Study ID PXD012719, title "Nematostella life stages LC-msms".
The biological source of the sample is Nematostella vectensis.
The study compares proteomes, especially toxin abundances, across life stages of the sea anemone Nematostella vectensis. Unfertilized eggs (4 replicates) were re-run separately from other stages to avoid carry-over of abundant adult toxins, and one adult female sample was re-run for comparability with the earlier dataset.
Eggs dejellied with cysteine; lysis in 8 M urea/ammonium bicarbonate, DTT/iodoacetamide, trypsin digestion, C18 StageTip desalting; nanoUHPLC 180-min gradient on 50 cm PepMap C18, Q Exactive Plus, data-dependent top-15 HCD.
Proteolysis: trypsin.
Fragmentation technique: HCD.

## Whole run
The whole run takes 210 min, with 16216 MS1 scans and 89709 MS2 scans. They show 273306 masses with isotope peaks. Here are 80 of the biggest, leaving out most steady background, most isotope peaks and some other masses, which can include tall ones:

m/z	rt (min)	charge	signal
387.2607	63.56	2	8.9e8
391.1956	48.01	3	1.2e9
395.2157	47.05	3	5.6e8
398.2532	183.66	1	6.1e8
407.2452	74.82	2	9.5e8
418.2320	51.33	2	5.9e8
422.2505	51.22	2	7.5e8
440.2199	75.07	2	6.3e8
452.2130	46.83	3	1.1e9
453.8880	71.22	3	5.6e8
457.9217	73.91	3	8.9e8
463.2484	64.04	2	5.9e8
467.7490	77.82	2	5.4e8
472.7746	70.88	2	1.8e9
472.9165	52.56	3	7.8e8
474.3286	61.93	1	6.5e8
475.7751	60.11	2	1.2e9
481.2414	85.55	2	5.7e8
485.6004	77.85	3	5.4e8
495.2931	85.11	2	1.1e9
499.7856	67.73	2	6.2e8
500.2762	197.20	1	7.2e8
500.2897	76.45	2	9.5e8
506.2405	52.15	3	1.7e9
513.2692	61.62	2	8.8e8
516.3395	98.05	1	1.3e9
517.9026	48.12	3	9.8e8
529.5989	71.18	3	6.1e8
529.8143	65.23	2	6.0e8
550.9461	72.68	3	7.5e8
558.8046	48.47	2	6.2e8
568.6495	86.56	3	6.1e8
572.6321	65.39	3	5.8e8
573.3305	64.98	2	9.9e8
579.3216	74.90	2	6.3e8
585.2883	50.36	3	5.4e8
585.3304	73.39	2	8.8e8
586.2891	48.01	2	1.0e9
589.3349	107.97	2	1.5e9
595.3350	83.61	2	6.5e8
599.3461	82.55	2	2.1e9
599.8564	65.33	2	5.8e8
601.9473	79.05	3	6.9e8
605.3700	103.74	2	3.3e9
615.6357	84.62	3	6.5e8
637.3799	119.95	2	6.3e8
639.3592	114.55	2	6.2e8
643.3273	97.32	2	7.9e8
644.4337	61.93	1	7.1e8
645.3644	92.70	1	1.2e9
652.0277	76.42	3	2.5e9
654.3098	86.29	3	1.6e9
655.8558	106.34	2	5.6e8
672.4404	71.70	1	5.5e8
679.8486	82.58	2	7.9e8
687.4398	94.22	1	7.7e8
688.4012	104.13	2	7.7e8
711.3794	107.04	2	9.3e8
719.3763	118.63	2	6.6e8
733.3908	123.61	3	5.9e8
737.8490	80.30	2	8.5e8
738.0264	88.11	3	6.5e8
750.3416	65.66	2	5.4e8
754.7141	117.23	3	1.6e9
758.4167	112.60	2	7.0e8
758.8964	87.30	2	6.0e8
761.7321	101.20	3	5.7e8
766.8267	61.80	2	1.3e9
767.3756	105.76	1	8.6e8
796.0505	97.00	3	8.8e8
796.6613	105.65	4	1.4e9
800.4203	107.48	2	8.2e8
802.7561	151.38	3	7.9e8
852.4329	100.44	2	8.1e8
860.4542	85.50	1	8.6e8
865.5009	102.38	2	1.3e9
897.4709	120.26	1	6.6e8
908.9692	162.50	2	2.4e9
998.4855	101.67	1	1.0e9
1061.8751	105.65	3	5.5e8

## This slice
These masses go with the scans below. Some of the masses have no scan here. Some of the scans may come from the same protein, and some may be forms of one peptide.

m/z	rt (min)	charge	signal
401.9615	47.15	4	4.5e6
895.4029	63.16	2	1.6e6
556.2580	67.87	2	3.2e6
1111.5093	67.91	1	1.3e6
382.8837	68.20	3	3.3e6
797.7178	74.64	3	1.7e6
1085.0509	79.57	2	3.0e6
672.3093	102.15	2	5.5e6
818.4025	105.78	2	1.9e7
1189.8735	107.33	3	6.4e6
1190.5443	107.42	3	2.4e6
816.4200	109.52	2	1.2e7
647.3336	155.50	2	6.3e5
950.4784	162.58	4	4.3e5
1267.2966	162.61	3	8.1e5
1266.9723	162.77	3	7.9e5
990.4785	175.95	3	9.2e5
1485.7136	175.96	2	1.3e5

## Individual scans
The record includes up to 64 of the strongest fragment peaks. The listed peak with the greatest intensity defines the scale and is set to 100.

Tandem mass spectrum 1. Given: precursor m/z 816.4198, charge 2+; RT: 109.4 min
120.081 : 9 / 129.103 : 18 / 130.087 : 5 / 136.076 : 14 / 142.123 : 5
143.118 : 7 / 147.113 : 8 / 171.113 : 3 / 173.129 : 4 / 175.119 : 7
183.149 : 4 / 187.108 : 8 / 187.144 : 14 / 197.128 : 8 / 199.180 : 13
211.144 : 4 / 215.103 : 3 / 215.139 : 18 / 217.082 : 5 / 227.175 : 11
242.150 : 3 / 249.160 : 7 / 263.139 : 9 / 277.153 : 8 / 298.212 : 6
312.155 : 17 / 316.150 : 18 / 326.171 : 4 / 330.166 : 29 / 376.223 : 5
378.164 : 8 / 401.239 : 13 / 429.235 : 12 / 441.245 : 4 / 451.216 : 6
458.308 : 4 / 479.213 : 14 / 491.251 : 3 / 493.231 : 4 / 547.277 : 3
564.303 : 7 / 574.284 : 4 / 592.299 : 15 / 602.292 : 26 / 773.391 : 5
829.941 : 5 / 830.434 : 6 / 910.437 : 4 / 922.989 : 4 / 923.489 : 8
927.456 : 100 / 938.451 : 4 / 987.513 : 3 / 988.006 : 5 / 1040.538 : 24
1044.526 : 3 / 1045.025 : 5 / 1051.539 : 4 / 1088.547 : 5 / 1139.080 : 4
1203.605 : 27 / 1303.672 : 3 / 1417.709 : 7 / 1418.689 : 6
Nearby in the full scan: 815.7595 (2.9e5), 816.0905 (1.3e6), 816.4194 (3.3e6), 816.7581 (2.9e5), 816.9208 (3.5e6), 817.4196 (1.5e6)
Peptide matches:
1. ITDVYIPLDYYTR (confidence 99%)
Peaks accounted for: 136.08 Y immonium, 175.12 y1, 183.15 internal-IP-28, 187.11 internal-DV-28, 187.14 a2, 197.13 b2-18, 211.14 internal-IP, 215.10 internal-DV, 215.14 b2, 217.08 internal-TD, 249.16 internal-YI-28, 263.14 internal-VY, 277.15 internal-YI, 312.16 b3-18, 316.15 internal-TDV, 326.17 internal-PLD, 330.17 b3, 376.22 internal-VYI, 378.16 internal-DVY, 401.24 a4, 429.24 b4, 479.21 internal-TDVY, 491.25 internal-DVYI, 564.30 a5, 574.28 b5-18, 592.30 b5, 602.29 y4, 910.44 y7-17, 927.46 y7, 1040.54 y8, 1203.61 y9, 1417.71 y11

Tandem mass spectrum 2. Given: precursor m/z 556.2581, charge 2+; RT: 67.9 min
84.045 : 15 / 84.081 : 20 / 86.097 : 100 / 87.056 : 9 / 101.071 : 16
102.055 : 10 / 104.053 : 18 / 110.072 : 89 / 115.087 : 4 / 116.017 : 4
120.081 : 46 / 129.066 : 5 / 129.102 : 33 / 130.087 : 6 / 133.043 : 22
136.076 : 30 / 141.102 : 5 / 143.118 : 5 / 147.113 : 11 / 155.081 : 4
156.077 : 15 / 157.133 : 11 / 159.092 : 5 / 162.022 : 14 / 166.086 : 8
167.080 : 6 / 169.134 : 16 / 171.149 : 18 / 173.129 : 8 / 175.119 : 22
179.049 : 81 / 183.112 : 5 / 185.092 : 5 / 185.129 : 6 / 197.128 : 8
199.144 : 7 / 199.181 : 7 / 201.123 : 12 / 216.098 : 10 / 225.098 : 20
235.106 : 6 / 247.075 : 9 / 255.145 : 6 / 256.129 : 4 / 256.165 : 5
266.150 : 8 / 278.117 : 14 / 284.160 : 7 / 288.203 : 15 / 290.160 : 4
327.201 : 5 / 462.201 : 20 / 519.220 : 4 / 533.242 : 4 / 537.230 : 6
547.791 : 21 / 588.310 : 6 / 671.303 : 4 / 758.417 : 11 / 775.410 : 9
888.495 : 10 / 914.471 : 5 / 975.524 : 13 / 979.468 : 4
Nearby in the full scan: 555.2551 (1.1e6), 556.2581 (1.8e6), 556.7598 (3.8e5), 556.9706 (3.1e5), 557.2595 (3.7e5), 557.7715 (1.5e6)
Peptide matches:
1. ISSQYAPSVC(cam) (confidence 98%)
Peaks accounted for: 84.05 Q-17 immonium, 86.10 L/I immonium, 101.07 Q immonium, 133.04 C(cam) immonium, 136.08 Y immonium, 173.13 a2, 179.05 y1, 183.11 b2-18, 201.12 b2, 256.13 internal-APS, 266.15 internal-PSV-18, 278.12 y2, 284.16 internal-PSV, 462.20 y4, 533.24 y5

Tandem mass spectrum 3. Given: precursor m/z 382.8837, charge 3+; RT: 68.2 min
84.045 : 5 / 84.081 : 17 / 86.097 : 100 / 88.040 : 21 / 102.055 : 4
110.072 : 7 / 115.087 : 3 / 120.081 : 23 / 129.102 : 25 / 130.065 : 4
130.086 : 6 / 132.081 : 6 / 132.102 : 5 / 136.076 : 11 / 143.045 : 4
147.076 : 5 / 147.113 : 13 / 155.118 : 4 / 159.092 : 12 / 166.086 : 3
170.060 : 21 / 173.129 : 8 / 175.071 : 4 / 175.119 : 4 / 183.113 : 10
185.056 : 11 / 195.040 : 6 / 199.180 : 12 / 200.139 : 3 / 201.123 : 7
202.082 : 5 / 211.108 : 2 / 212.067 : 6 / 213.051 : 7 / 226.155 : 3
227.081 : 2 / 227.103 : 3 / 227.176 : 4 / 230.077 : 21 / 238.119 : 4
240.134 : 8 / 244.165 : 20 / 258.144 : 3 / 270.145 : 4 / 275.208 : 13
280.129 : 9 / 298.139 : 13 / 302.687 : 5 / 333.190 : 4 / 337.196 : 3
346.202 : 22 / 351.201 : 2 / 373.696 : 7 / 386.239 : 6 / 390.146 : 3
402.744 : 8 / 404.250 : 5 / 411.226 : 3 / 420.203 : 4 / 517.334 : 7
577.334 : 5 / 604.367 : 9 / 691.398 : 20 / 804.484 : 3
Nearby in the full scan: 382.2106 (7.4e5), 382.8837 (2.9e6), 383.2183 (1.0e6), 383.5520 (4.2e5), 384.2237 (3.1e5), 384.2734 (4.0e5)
Peptide matches:
1. DNILSSIEKK (confidence 99%)
Peaks accounted for: 84.05 E-18 immonium, 84.08 K-17 immonium, 86.10 L/I immonium, 88.04 a1, 102.06 E immonium, 129.10 y1-18, 130.09 y1-17, 147.08 internal-SS-28, 147.11 y1, 173.13 internal-LS-28, 175.07 internal-SS, 183.11 internal-LS-18, 199.18 internal-IL-28, 201.12 internal-LS, 202.08 a2, 212.07 b2-18, 213.05 b2-17, 227.18 internal-IL, 230.08 b2, 240.13 internal-EK-18, 258.14 internal-EK, 275.21 y2, 302.69 y5^2, 337.20 y6-18^2, 346.20 y6^2, 386.24 y3-18, 402.74 y7^2, 404.25 y3, 517.33 y4, 604.37 y5, 691.40 y6, 804.48 y7

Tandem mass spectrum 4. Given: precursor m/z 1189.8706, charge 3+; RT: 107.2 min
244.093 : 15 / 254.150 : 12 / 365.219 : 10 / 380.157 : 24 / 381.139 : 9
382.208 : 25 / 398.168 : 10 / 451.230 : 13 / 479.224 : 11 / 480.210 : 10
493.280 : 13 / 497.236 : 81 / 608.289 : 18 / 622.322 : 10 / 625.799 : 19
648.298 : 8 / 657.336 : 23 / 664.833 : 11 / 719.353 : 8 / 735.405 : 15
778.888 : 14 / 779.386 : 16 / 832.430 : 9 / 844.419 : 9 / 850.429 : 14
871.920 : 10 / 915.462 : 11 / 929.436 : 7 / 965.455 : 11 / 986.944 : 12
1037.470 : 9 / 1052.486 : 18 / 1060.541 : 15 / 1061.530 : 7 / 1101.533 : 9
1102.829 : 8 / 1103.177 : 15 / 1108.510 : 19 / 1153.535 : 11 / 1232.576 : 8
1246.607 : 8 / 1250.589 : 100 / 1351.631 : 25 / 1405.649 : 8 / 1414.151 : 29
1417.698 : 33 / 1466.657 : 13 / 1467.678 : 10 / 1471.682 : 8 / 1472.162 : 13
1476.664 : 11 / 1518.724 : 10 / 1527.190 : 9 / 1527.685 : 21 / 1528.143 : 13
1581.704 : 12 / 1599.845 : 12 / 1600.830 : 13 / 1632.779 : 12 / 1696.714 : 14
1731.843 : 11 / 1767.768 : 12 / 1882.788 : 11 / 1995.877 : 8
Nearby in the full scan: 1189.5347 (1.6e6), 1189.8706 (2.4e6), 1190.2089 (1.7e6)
Peptide matches:
1. ENPGVQDPQLQHDILDADDDTPTSDDLEQFAK picked at isotope +1 (confidence 85%)
2. ENPGVQ(deam)DPQLQHDILDADDDTPTSDDLEQFAK (confidence 10%)
Peaks accounted for (top candidate): 244.09 b2, 254.15 internal-PGV, 365.22 y3, 380.16 b4-18, 381.14 b4-17, 382.21 internal-PGVQ, 398.17 b4, 479.22 b5-18, 480.21 b5-17, 493.28 y4, 497.24 b5, 622.32 y5, 625.80 y11^2, 719.35 internal-PQLQHD, 735.41 y6, 832.43 y7-18, 850.43 y7, 965.46 y8, 1052.49 y9, 1108.51 b20^2, 1153.54 y10, 1232.58 y11-18, 1250.59 y11, 1351.63 y12, 1405.65 y25-17^2, 1414.15 y25^2, 1466.66 y13, 1471.68 y26^2, 1527.19 y27-17^2, 1527.69 y27-17^2+i, 1581.70 y14, 1696.71 y15, 1767.77 y16, 1882.79 y17, 1995.88 y18

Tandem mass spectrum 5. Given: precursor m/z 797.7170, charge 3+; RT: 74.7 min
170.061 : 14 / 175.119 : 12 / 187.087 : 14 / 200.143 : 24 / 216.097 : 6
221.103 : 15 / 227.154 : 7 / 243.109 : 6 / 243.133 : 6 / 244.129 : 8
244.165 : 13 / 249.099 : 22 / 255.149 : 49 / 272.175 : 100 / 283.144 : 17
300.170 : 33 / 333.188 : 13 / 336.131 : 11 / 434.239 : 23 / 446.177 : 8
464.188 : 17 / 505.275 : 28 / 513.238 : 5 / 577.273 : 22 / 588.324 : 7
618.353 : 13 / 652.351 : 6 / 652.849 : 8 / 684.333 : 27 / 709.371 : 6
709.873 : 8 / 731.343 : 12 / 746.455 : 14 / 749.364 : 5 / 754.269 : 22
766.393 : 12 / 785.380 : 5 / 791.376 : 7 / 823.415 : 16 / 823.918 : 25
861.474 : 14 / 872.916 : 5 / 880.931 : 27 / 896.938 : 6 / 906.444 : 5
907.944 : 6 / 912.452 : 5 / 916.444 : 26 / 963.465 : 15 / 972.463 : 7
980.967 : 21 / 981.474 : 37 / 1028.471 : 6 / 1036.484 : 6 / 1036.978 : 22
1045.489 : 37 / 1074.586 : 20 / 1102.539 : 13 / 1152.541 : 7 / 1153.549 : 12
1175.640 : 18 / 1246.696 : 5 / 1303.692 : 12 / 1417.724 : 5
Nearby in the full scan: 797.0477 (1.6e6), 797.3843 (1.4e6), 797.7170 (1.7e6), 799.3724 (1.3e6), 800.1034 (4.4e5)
Peptide matches:
1. WLEEADNNNGATGGVDKLATTGR picked at isotope +2 (confidence 99%)
Peaks accounted for: 175.12 y1, 216.10 internal-TGG, 243.11 internal-NGA, 243.13 internal-LE, 244.13 internal-DK, 272.18 a2, 300.17 b2, 333.19 y3, 434.24 y4, 505.28 y5, 588.32 y12^2, 618.35 y6, 652.35 y14^2, 652.85 y14^2+i, 709.37 y15^2, 709.87 y15^2+i, 746.46 y7, 766.39 y16^2, 791.38 precursor-17^3, 823.42 y17^2, 823.92 y17^2+i, 861.47 y8, 880.93 y18^2, 907.94 y19-17^2, 916.44 y19^2, 972.46 y20-17^2, 980.97 y20^2, 981.47 y20^2+i, 1036.48 y21-18^2, 1036.98 y21-17^2, 1045.49 y21^2, 1074.59 y11, 1175.64 y12, 1246.70 y13, 1303.69 y14, 1417.72 y15

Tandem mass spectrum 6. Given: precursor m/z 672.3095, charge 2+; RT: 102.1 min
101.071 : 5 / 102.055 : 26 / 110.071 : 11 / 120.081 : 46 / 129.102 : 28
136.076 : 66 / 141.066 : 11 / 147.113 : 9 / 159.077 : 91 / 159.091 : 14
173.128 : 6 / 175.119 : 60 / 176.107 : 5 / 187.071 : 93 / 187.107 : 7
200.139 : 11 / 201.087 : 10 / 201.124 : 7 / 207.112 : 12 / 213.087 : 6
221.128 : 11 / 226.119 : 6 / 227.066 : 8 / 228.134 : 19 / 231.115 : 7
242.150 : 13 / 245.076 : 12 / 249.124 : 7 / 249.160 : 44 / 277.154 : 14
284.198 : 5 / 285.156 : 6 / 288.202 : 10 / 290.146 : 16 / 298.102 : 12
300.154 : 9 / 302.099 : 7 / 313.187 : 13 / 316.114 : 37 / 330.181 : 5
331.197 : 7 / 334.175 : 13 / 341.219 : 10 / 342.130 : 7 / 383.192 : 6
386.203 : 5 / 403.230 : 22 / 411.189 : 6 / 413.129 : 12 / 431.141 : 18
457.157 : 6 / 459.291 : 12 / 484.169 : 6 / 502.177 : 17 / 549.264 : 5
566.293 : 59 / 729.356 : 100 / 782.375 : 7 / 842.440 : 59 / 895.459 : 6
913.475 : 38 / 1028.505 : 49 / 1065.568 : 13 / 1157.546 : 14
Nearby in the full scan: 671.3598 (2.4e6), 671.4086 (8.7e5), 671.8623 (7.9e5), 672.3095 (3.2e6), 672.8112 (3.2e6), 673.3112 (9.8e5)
Peptide matches:
1. DAEDALYYLDR (confidence 99%)
Peaks accounted for: 102.06 E immonium, 136.08 Y immonium, 159.08 a2, 175.12 y1, 187.07 b2, 201.09 internal-AE, 227.07 internal-ED-18, 245.08 internal-ED, 249.16 internal-LY-28, 277.15 internal-LY, 290.15 y2, 298.10 b3-18, 300.15 internal-DAL, 316.11 b3, 386.20 y3-17, 403.23 y3, 413.13 b4-18, 431.14 b4, 484.17 b5-18, 502.18 b5, 549.26 y4-17, 566.29 y4, 729.36 y5, 842.44 y6, 895.46 y7-18, 913.48 y7, 1028.51 y8, 1157.55 y9

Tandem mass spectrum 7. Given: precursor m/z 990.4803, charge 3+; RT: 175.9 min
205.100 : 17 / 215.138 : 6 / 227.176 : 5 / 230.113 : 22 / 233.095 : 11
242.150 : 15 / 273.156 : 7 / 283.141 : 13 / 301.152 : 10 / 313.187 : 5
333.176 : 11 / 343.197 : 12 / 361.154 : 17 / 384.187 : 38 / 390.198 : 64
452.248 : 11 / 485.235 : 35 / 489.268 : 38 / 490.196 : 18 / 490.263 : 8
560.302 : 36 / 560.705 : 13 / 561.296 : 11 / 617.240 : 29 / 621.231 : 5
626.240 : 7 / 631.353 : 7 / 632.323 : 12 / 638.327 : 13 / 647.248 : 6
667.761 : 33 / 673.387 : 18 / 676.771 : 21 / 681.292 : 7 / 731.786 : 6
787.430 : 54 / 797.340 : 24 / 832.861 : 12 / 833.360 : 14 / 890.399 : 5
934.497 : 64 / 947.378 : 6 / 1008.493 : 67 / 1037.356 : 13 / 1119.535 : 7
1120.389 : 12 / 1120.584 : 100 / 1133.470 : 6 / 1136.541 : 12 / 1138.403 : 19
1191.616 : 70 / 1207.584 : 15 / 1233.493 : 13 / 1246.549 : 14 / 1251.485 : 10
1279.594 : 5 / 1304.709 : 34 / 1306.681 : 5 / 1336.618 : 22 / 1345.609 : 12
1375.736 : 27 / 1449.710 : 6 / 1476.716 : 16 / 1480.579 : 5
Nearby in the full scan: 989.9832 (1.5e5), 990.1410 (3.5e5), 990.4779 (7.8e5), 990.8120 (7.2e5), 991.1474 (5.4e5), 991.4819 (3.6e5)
Peptide matches:
1. TMQEMDDDATLTQLALAWFNLAVGGEK picked at isotope +1 (confidence 99%)
Peaks accounted for: 205.10 a2, 215.14 internal-TL, 230.11 internal-TQ, 233.10 b2, 242.15 internal-QL, 313.19 internal-QLA, 333.18 y3, 343.20 internal-LTQ, 361.15 b3, 390.20 y4, 489.27 y5, 490.20 b4, 560.30 y6, 621.23 b5, 673.39 y7, 787.43 y8, 934.50 y9, 1037.36 b9, 1120.39 b10-18, 1120.58 y10, 1138.40 b10, 1191.62 y11, 1251.49 b11, 1304.71 y12, 1375.74 y13, 1480.58 b13

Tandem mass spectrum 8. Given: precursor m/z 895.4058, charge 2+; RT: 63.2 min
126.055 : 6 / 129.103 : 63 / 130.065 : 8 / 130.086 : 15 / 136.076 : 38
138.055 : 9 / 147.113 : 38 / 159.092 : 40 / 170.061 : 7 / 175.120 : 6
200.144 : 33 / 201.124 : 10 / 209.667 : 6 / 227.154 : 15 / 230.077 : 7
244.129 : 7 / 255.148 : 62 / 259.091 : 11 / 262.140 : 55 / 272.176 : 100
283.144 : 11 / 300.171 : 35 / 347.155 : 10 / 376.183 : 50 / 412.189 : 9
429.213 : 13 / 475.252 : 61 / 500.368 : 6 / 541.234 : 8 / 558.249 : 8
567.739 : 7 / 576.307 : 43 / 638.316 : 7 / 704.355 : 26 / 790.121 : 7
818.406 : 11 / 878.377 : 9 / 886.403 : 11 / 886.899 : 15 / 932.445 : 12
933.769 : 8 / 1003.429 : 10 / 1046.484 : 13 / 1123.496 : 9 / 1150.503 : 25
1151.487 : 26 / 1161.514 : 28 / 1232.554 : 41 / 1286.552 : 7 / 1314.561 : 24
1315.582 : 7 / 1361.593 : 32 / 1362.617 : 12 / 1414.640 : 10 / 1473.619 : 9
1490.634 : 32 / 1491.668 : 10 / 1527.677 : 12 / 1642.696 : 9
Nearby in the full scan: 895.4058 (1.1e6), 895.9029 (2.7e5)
Peptide matches:
1. WLEEADNNNGATGGVDK (confidence 99%)
Peaks accounted for: 129.10 y1-18, 130.09 y1-17, 147.11 y1, 159.09 W immonium, 230.08 internal-DN, 244.13 y2-18, 259.09 internal-EE, 262.14 y2, 272.18 a2, 300.17 b2, 429.21 b3, 475.25 y5, 704.36 y8, 818.41 y9, 886.40 precursor-18^2, 886.90 precursor-18^2+i, 932.45 y10, 1046.48 y11, 1161.51 y12, 1232.55 y13, 1361.59 y14, 1473.62 y15-17, 1490.63 y15

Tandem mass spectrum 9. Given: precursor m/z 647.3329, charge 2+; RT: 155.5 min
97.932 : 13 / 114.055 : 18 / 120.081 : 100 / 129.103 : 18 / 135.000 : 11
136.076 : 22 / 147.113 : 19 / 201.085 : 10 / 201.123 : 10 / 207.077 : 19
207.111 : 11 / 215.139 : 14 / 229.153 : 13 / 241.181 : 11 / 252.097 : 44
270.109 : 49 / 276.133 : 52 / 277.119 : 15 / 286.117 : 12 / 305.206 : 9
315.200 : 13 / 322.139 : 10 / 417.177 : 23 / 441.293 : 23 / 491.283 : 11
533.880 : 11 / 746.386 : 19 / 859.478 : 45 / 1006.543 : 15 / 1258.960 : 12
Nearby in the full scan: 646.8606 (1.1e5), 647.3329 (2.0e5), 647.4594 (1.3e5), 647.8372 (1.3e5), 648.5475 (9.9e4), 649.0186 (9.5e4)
Peptide matches:
1. (ac)-ASSFLEDLLEK (confidence 95%)
Peaks accounted for: 114.06 b1, 120.08 F immonium, 129.10 y1-18, 147.11 y1, 201.09 b2, 270.11 b3-18, 322.14 internal-SSF, 417.18 b4-18, 746.39 y6, 859.48 y7, 1006.54 y8

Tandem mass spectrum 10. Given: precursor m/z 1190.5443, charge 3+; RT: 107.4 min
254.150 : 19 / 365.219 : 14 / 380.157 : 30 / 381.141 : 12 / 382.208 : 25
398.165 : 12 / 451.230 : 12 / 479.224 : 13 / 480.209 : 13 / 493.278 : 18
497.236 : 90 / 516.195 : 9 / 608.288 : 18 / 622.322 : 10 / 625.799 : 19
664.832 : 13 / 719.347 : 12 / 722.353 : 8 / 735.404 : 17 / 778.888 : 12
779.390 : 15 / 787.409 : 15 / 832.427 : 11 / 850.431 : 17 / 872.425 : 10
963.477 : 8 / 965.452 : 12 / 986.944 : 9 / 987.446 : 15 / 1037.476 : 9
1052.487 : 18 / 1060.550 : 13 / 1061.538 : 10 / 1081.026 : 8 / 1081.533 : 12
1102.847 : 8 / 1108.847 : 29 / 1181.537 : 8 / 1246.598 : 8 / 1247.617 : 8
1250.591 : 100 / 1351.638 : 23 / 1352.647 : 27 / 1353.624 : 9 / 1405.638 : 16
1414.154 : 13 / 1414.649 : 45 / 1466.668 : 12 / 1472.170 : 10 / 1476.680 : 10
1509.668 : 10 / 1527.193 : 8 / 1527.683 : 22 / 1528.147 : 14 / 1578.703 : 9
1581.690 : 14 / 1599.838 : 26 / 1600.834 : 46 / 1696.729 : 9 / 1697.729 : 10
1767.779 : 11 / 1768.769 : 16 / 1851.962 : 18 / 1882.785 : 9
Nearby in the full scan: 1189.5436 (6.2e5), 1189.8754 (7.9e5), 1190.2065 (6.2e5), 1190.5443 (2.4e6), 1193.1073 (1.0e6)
Peptide matches:
1. ENPGVQDPQLQHDILDADDDTPTSDDLEQFAK picked at isotope +3 (confidence 85%)
2. ENPGVQDPQLQ(deam)HDILDADDDTPTSDDLEQFAK picked at isotope +2 (confidence 5%)
3. ENPGVQDPQ(deam)LQHDILDADDDTPTSDDLEQFAK picked at isotope +2 (confidence 5%)
Peaks accounted for (top candidate): 254.15 internal-PGV, 365.22 y3, 380.16 b4-18, 381.14 b4-17, 382.21 internal-PGVQ, 398.17 b4, 479.22 b5-18, 480.21 b5-17, 493.28 y4, 497.24 b5, 516.20 internal-PTSDD, 622.32 y5, 625.80 y11^2, 719.35 internal-PQLQHD, 735.40 y6, 832.43 y7-18, 850.43 y7, 965.45 y8, 1052.49 y9, 1250.59 y11, 1351.64 y12, 1352.65 y12+i, 1405.64 y25-17^2, 1414.15 y25^2, 1414.65 y25^2+i, 1466.67 y13, 1527.19 y27-17^2, 1527.68 y27-17^2+i, 1581.69 y14, 1696.73 y15, 1697.73 y15+i, 1882.79 y17

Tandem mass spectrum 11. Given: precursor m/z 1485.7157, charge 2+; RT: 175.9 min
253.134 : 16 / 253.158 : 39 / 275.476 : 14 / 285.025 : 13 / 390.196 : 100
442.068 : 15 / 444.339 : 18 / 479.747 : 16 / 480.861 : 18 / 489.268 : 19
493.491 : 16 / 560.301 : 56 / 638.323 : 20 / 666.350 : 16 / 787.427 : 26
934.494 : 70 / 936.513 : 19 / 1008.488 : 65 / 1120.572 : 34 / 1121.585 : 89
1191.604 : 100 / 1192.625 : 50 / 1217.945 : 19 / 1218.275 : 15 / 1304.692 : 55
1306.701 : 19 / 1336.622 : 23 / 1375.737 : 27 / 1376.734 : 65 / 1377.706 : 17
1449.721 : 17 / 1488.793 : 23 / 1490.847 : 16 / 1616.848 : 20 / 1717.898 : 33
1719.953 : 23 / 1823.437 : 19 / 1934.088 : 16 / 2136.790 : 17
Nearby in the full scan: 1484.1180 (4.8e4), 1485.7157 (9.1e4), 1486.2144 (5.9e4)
Peptide matches:
1. TMQEMDDDATLTQLALAWFNLAVGGEK picked at isotope +2 (confidence 90%)
Peaks accounted for: 390.20 y4, 489.27 y5, 560.30 y6, 787.43 y8, 934.49 y9, 1120.57 y10, 1121.59 y10+i, 1191.60 y11, 1304.69 y12, 1375.74 y13, 1376.73 y13+i, 1488.79 y14, 1616.85 y15, 1717.90 y16

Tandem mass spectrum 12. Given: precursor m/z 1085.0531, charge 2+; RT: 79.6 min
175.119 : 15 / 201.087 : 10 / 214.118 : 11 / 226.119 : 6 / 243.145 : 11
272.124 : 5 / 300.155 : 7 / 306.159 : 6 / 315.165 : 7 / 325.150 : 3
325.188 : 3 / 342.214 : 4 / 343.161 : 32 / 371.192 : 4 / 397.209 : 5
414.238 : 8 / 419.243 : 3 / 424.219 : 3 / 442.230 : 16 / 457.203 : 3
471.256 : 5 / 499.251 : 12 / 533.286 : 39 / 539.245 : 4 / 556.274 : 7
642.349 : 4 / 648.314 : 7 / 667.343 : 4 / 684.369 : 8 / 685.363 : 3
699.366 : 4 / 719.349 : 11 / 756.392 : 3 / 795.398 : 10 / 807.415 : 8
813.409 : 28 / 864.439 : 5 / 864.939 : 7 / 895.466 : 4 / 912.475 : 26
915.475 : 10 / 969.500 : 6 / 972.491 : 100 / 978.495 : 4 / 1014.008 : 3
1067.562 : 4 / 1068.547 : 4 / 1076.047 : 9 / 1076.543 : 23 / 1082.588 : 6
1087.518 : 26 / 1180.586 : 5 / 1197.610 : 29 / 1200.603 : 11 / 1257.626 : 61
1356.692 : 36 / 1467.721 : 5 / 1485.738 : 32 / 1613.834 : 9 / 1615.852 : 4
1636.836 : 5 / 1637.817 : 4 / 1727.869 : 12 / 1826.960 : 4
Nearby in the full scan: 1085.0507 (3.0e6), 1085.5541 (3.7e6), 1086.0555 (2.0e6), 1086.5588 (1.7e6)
Peptide matches:
1. AAAEVNKEVGLDGPVADNIMR (confidence 75%)
2. anything else (confidence 25%)
Peaks accounted for: 175.12 y1, 201.09 internal-AE, 214.12 b3, 243.15 internal-NK, 272.12 internal-AAE, 300.16 internal-AEV, 306.16 y2, 315.17 a4, 325.15 b4-18, 325.19 internal-GPVA, 342.21 internal-VNK, 343.16 b4, 371.19 internal-AAEV, 419.24 y3, 424.22 b5-18, 442.23 b5, 471.26 internal-EVNK, 533.29 y4, 539.25 b6-17, 556.27 b6, 648.31 y5, 667.34 b7-17, 684.37 b7, 719.35 y6, 795.40 b8-18, 807.42 y15^2, 813.41 b8, 864.44 y16^2, 864.94 y16^2+i, 912.48 b9, 915.48 y8, 969.50 b10, 972.49 y9, 978.50 y18^2, 1014.01 y19^2, 1076.05 precursor-18^2, 1076.54 precursor-17^2, 1082.59 b11, 1087.52 y10, 1180.59 b12-17, 1197.61 b12, 1200.60 y11, 1257.63 y12, 1356.69 y13, 1467.72 y14-18, 1485.74 y14, 1613.83 y15, 1727.87 y16

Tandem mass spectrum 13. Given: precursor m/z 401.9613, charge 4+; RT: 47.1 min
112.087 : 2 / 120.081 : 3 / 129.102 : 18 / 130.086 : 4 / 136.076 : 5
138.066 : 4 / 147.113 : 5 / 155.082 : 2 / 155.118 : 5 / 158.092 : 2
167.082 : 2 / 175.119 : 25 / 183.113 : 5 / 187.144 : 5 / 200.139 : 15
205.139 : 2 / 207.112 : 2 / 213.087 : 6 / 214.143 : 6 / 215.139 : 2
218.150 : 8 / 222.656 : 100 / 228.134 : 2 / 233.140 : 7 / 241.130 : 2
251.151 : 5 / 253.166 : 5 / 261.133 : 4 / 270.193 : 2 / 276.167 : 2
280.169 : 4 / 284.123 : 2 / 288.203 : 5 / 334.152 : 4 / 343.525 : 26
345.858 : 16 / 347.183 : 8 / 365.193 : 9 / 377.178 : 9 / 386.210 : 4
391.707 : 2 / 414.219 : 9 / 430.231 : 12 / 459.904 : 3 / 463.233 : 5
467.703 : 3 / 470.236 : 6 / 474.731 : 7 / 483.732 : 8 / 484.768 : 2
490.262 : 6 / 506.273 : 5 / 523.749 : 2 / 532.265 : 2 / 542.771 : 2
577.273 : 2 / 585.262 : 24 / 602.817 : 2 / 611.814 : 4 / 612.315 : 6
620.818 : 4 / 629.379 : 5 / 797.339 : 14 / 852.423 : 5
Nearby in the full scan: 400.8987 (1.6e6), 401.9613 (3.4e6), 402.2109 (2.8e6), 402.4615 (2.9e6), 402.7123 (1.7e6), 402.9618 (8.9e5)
Peptide matches:
1. NLHPDTRPDDLRR (confidence 99%)
Peaks accounted for: 112.09 R-17 immonium, 158.09 y1-17, 175.12 y1, 200.14 a2, 213.09 internal-PD, 214.14 y3-17^2, 222.66 y3^2, 228.13 b2, 251.15 internal-LH, 270.19 internal-LR, 280.17 y4^2, 343.53 y8^3, 347.18 b3-18, 365.19 b3, 386.21 y6^2, 414.22 y10^3, 459.90 y11^3, 463.23 internal-LHPD, 470.24 internal-PDTR, 506.27 y8-17^2, 577.27 b5, 611.81 y10-18^2, 612.32 y10-17^2, 620.82 y10^2

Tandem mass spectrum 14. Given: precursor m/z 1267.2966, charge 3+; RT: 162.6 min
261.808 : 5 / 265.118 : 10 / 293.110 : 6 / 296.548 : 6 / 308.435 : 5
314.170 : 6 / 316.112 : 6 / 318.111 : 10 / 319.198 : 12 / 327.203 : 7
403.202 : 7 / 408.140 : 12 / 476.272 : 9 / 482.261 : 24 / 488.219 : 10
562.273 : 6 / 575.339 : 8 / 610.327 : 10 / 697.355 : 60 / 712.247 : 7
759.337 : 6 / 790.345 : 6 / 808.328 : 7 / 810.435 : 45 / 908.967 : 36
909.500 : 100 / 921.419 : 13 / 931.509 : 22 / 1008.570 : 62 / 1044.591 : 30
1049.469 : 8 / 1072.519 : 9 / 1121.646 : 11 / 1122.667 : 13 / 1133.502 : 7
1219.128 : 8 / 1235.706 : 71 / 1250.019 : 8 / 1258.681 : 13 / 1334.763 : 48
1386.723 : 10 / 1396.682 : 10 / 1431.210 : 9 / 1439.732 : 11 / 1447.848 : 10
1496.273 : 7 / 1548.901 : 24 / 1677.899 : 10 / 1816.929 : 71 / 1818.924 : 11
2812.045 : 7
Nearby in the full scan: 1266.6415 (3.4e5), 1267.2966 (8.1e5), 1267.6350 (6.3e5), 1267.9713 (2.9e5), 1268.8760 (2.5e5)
Peptide matches:
1. YEDAESLLQEALEKDSNN(deam)AETLVNLVVLSQYTAK picked at isotope +1 (confidence 45%)
2. YEDAESLLQEALEKDSN(deam)NAETLVNLVVLSQYTAK picked at isotope +1 (confidence 45%)
Peaks accounted for (top candidate): 265.12 a2, 293.11 b2, 314.17 internal-EAL, 316.11 internal-EDA, 319.20 y3, 327.20 internal-LVN, 408.14 b3, 482.26 y4, 610.33 y5, 697.36 y6, 808.33 b7, 810.44 y7, 909.50 y8, 921.42 b8, 1008.57 y9, 1049.47 b9, 1121.65 y10, 1219.13 y22^2, 1235.71 y11, 1334.76 y12, 1431.21 y26-17^2, 1439.73 y26^2, 1447.85 y13, 1496.27 y27^2, 1548.90 y14

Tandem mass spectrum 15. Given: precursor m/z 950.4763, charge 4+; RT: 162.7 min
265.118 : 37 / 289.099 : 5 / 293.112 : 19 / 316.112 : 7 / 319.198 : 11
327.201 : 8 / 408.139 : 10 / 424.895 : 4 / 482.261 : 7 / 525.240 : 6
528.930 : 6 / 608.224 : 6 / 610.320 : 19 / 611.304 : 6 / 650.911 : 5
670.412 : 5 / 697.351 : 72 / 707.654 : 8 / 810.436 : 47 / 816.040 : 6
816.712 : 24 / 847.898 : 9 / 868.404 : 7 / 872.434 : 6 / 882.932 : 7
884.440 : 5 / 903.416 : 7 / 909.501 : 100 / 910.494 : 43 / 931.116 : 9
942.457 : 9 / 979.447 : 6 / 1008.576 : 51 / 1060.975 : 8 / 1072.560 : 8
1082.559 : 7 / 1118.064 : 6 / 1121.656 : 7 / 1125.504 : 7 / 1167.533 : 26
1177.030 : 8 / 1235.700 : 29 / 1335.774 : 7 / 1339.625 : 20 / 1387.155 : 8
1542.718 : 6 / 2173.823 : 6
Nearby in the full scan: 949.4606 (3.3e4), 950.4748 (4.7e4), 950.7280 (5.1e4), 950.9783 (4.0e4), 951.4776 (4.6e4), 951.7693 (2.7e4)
Peptide matches:
1. YEDAESLLQEALEKDSNN(deam)AETLVNLVVLSQYTAK (confidence 35%)
2. YEDAESLLQEALEKDSN(deam)NAETLVNLVVLSQYTAK (confidence 35%)
3. YEDAESLLQEALEKDSNNAETLVNLVVLSQYTAK picked at isotope +1 (confidence 10%)
4. YEDAESLLQ(deam)EALEKDSNNAETLVNLVVLSQYTAK (confidence 10%)
5. anything else (confidence 10%)
Peaks accounted for (top candidate): 265.12 a2, 293.11 b2, 316.11 internal-EDA, 319.20 y3, 327.20 internal-LVN, 408.14 b3, 482.26 y4, 608.22 b5, 610.32 y5, 697.35 y6, 810.44 y7, 903.42 b8-18, 909.50 y8, 1008.58 y9, 1121.66 y10, 1235.70 y11, 1339.63 b24^2, 1387.16 b25-18^2

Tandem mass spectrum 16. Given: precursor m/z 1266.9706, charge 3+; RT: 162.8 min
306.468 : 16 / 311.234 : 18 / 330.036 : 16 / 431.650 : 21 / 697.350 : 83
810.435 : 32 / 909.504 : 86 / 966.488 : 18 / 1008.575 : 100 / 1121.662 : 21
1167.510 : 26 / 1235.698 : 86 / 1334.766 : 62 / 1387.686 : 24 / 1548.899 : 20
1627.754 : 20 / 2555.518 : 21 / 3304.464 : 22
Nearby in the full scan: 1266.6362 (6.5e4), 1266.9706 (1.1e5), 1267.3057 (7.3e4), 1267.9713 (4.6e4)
Peptide matches:
1. YEDAESLLQEALEKDSNNAETLVNLVVLSQYTAK picked at isotope +1 (confidence 50%)
2. anything else (confidence 50%)
Peaks accounted for: 697.35 y6, 810.44 y7, 909.50 y8, 1008.58 y9, 1121.66 y10, 1167.51 b21-17^2, 1235.70 y11, 1334.77 y12, 1548.90 y14

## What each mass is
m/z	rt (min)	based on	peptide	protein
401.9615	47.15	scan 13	NLHPDTRPDDLRR	Serine/arginine-rich splicing factor 10 (A7RH27)
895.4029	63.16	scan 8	WLEEADNNNGATGGVDK	POU domain protein (A7SRV9)
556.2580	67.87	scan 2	ISSQYAPSVC(cam)	Coatomer subunit epsilon (A7SPR7)
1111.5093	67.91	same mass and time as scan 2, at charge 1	ISSQYAPSVC(cam)	Coatomer subunit epsilon (A7SPR7)
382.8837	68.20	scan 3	DNILSSIEKK	Coatomer subunit epsilon (A7SPR7)
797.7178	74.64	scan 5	WLEEADNNNGATGGVDKLATTGR picked at isotope +2	POU domain protein (A7SRV9)
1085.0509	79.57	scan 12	AAAEVNKEVGLDGPVADNIMR (uncertain)	-
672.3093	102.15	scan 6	DAEDALYYLDR	Serine/arginine-rich splicing factor 10 (A7RH27)
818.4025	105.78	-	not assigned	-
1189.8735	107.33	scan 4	ENPGVQDPQLQHDILDADDDTPTSDDLEQFAK picked at isotope +1	POU domain protein (A7SRV9)
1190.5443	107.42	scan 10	ENPGVQDPQLQHDILDADDDTPTSDDLEQFAK picked at isotope +3	POU domain protein (A7SRV9)
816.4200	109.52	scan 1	ITDVYIPLDYYTR	Serine/arginine-rich splicing factor 10 (A7RH27)
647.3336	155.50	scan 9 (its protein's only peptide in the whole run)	(ac)-ASSFLEDLLEK	TAFH domain-containing protein (A7SHT6) (rests on one peptide)
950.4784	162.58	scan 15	YEDAESLLQEALEKDSNN(deam)AETLVNLVVLSQYTAK (uncertain)	Coatomer subunit epsilon (A7SPR7)
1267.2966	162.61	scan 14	YEDAESLLQEALEKDSNN(deam)AETLVNLVVLSQYTAK picked at isotope +1 (uncertain)	Coatomer subunit epsilon (A7SPR7)
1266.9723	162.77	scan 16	YEDAESLLQEALEKDSNNAETLVNLVVLSQYTAK picked at isotope +1 (uncertain)	Coatomer subunit epsilon (A7SPR7), if the peptide is right
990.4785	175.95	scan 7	TMQEMDDDATLTQLALAWFNLAVGGEK picked at isotope +1	Coatomer subunit epsilon (A7SPR7)
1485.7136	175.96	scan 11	TMQEMDDDATLTQLALAWFNLAVGGEK picked at isotope +2	Coatomer subunit epsilon (A7SPR7)

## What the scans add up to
- Scans 1, 6 and 13: 3 peptides of Serine/arginine-rich splicing factor 10 (NEMVEDRAFT_v1g81449, A7RH27). These scans cover residues 16-28, 36-48 and 65-75 of its 95 residues.
- Scans 2, 3, 7, 11, 14 and 15: 4 peptides of Coatomer subunit epsilon (NEMVEDRAFT_v1g227384, A7SPR7). These scans cover residues 89-98, 160-186, 221-254 and 289-298 of its 298 residues. Scan 16 may belong here too.
- Scans 4, 5, 8 and 10: 3 peptides of POU domain protein (NEMVEDRAFT_v1g129257, A7SRV9). These scans cover residues 16-47 and 103-125 of its 185 residues.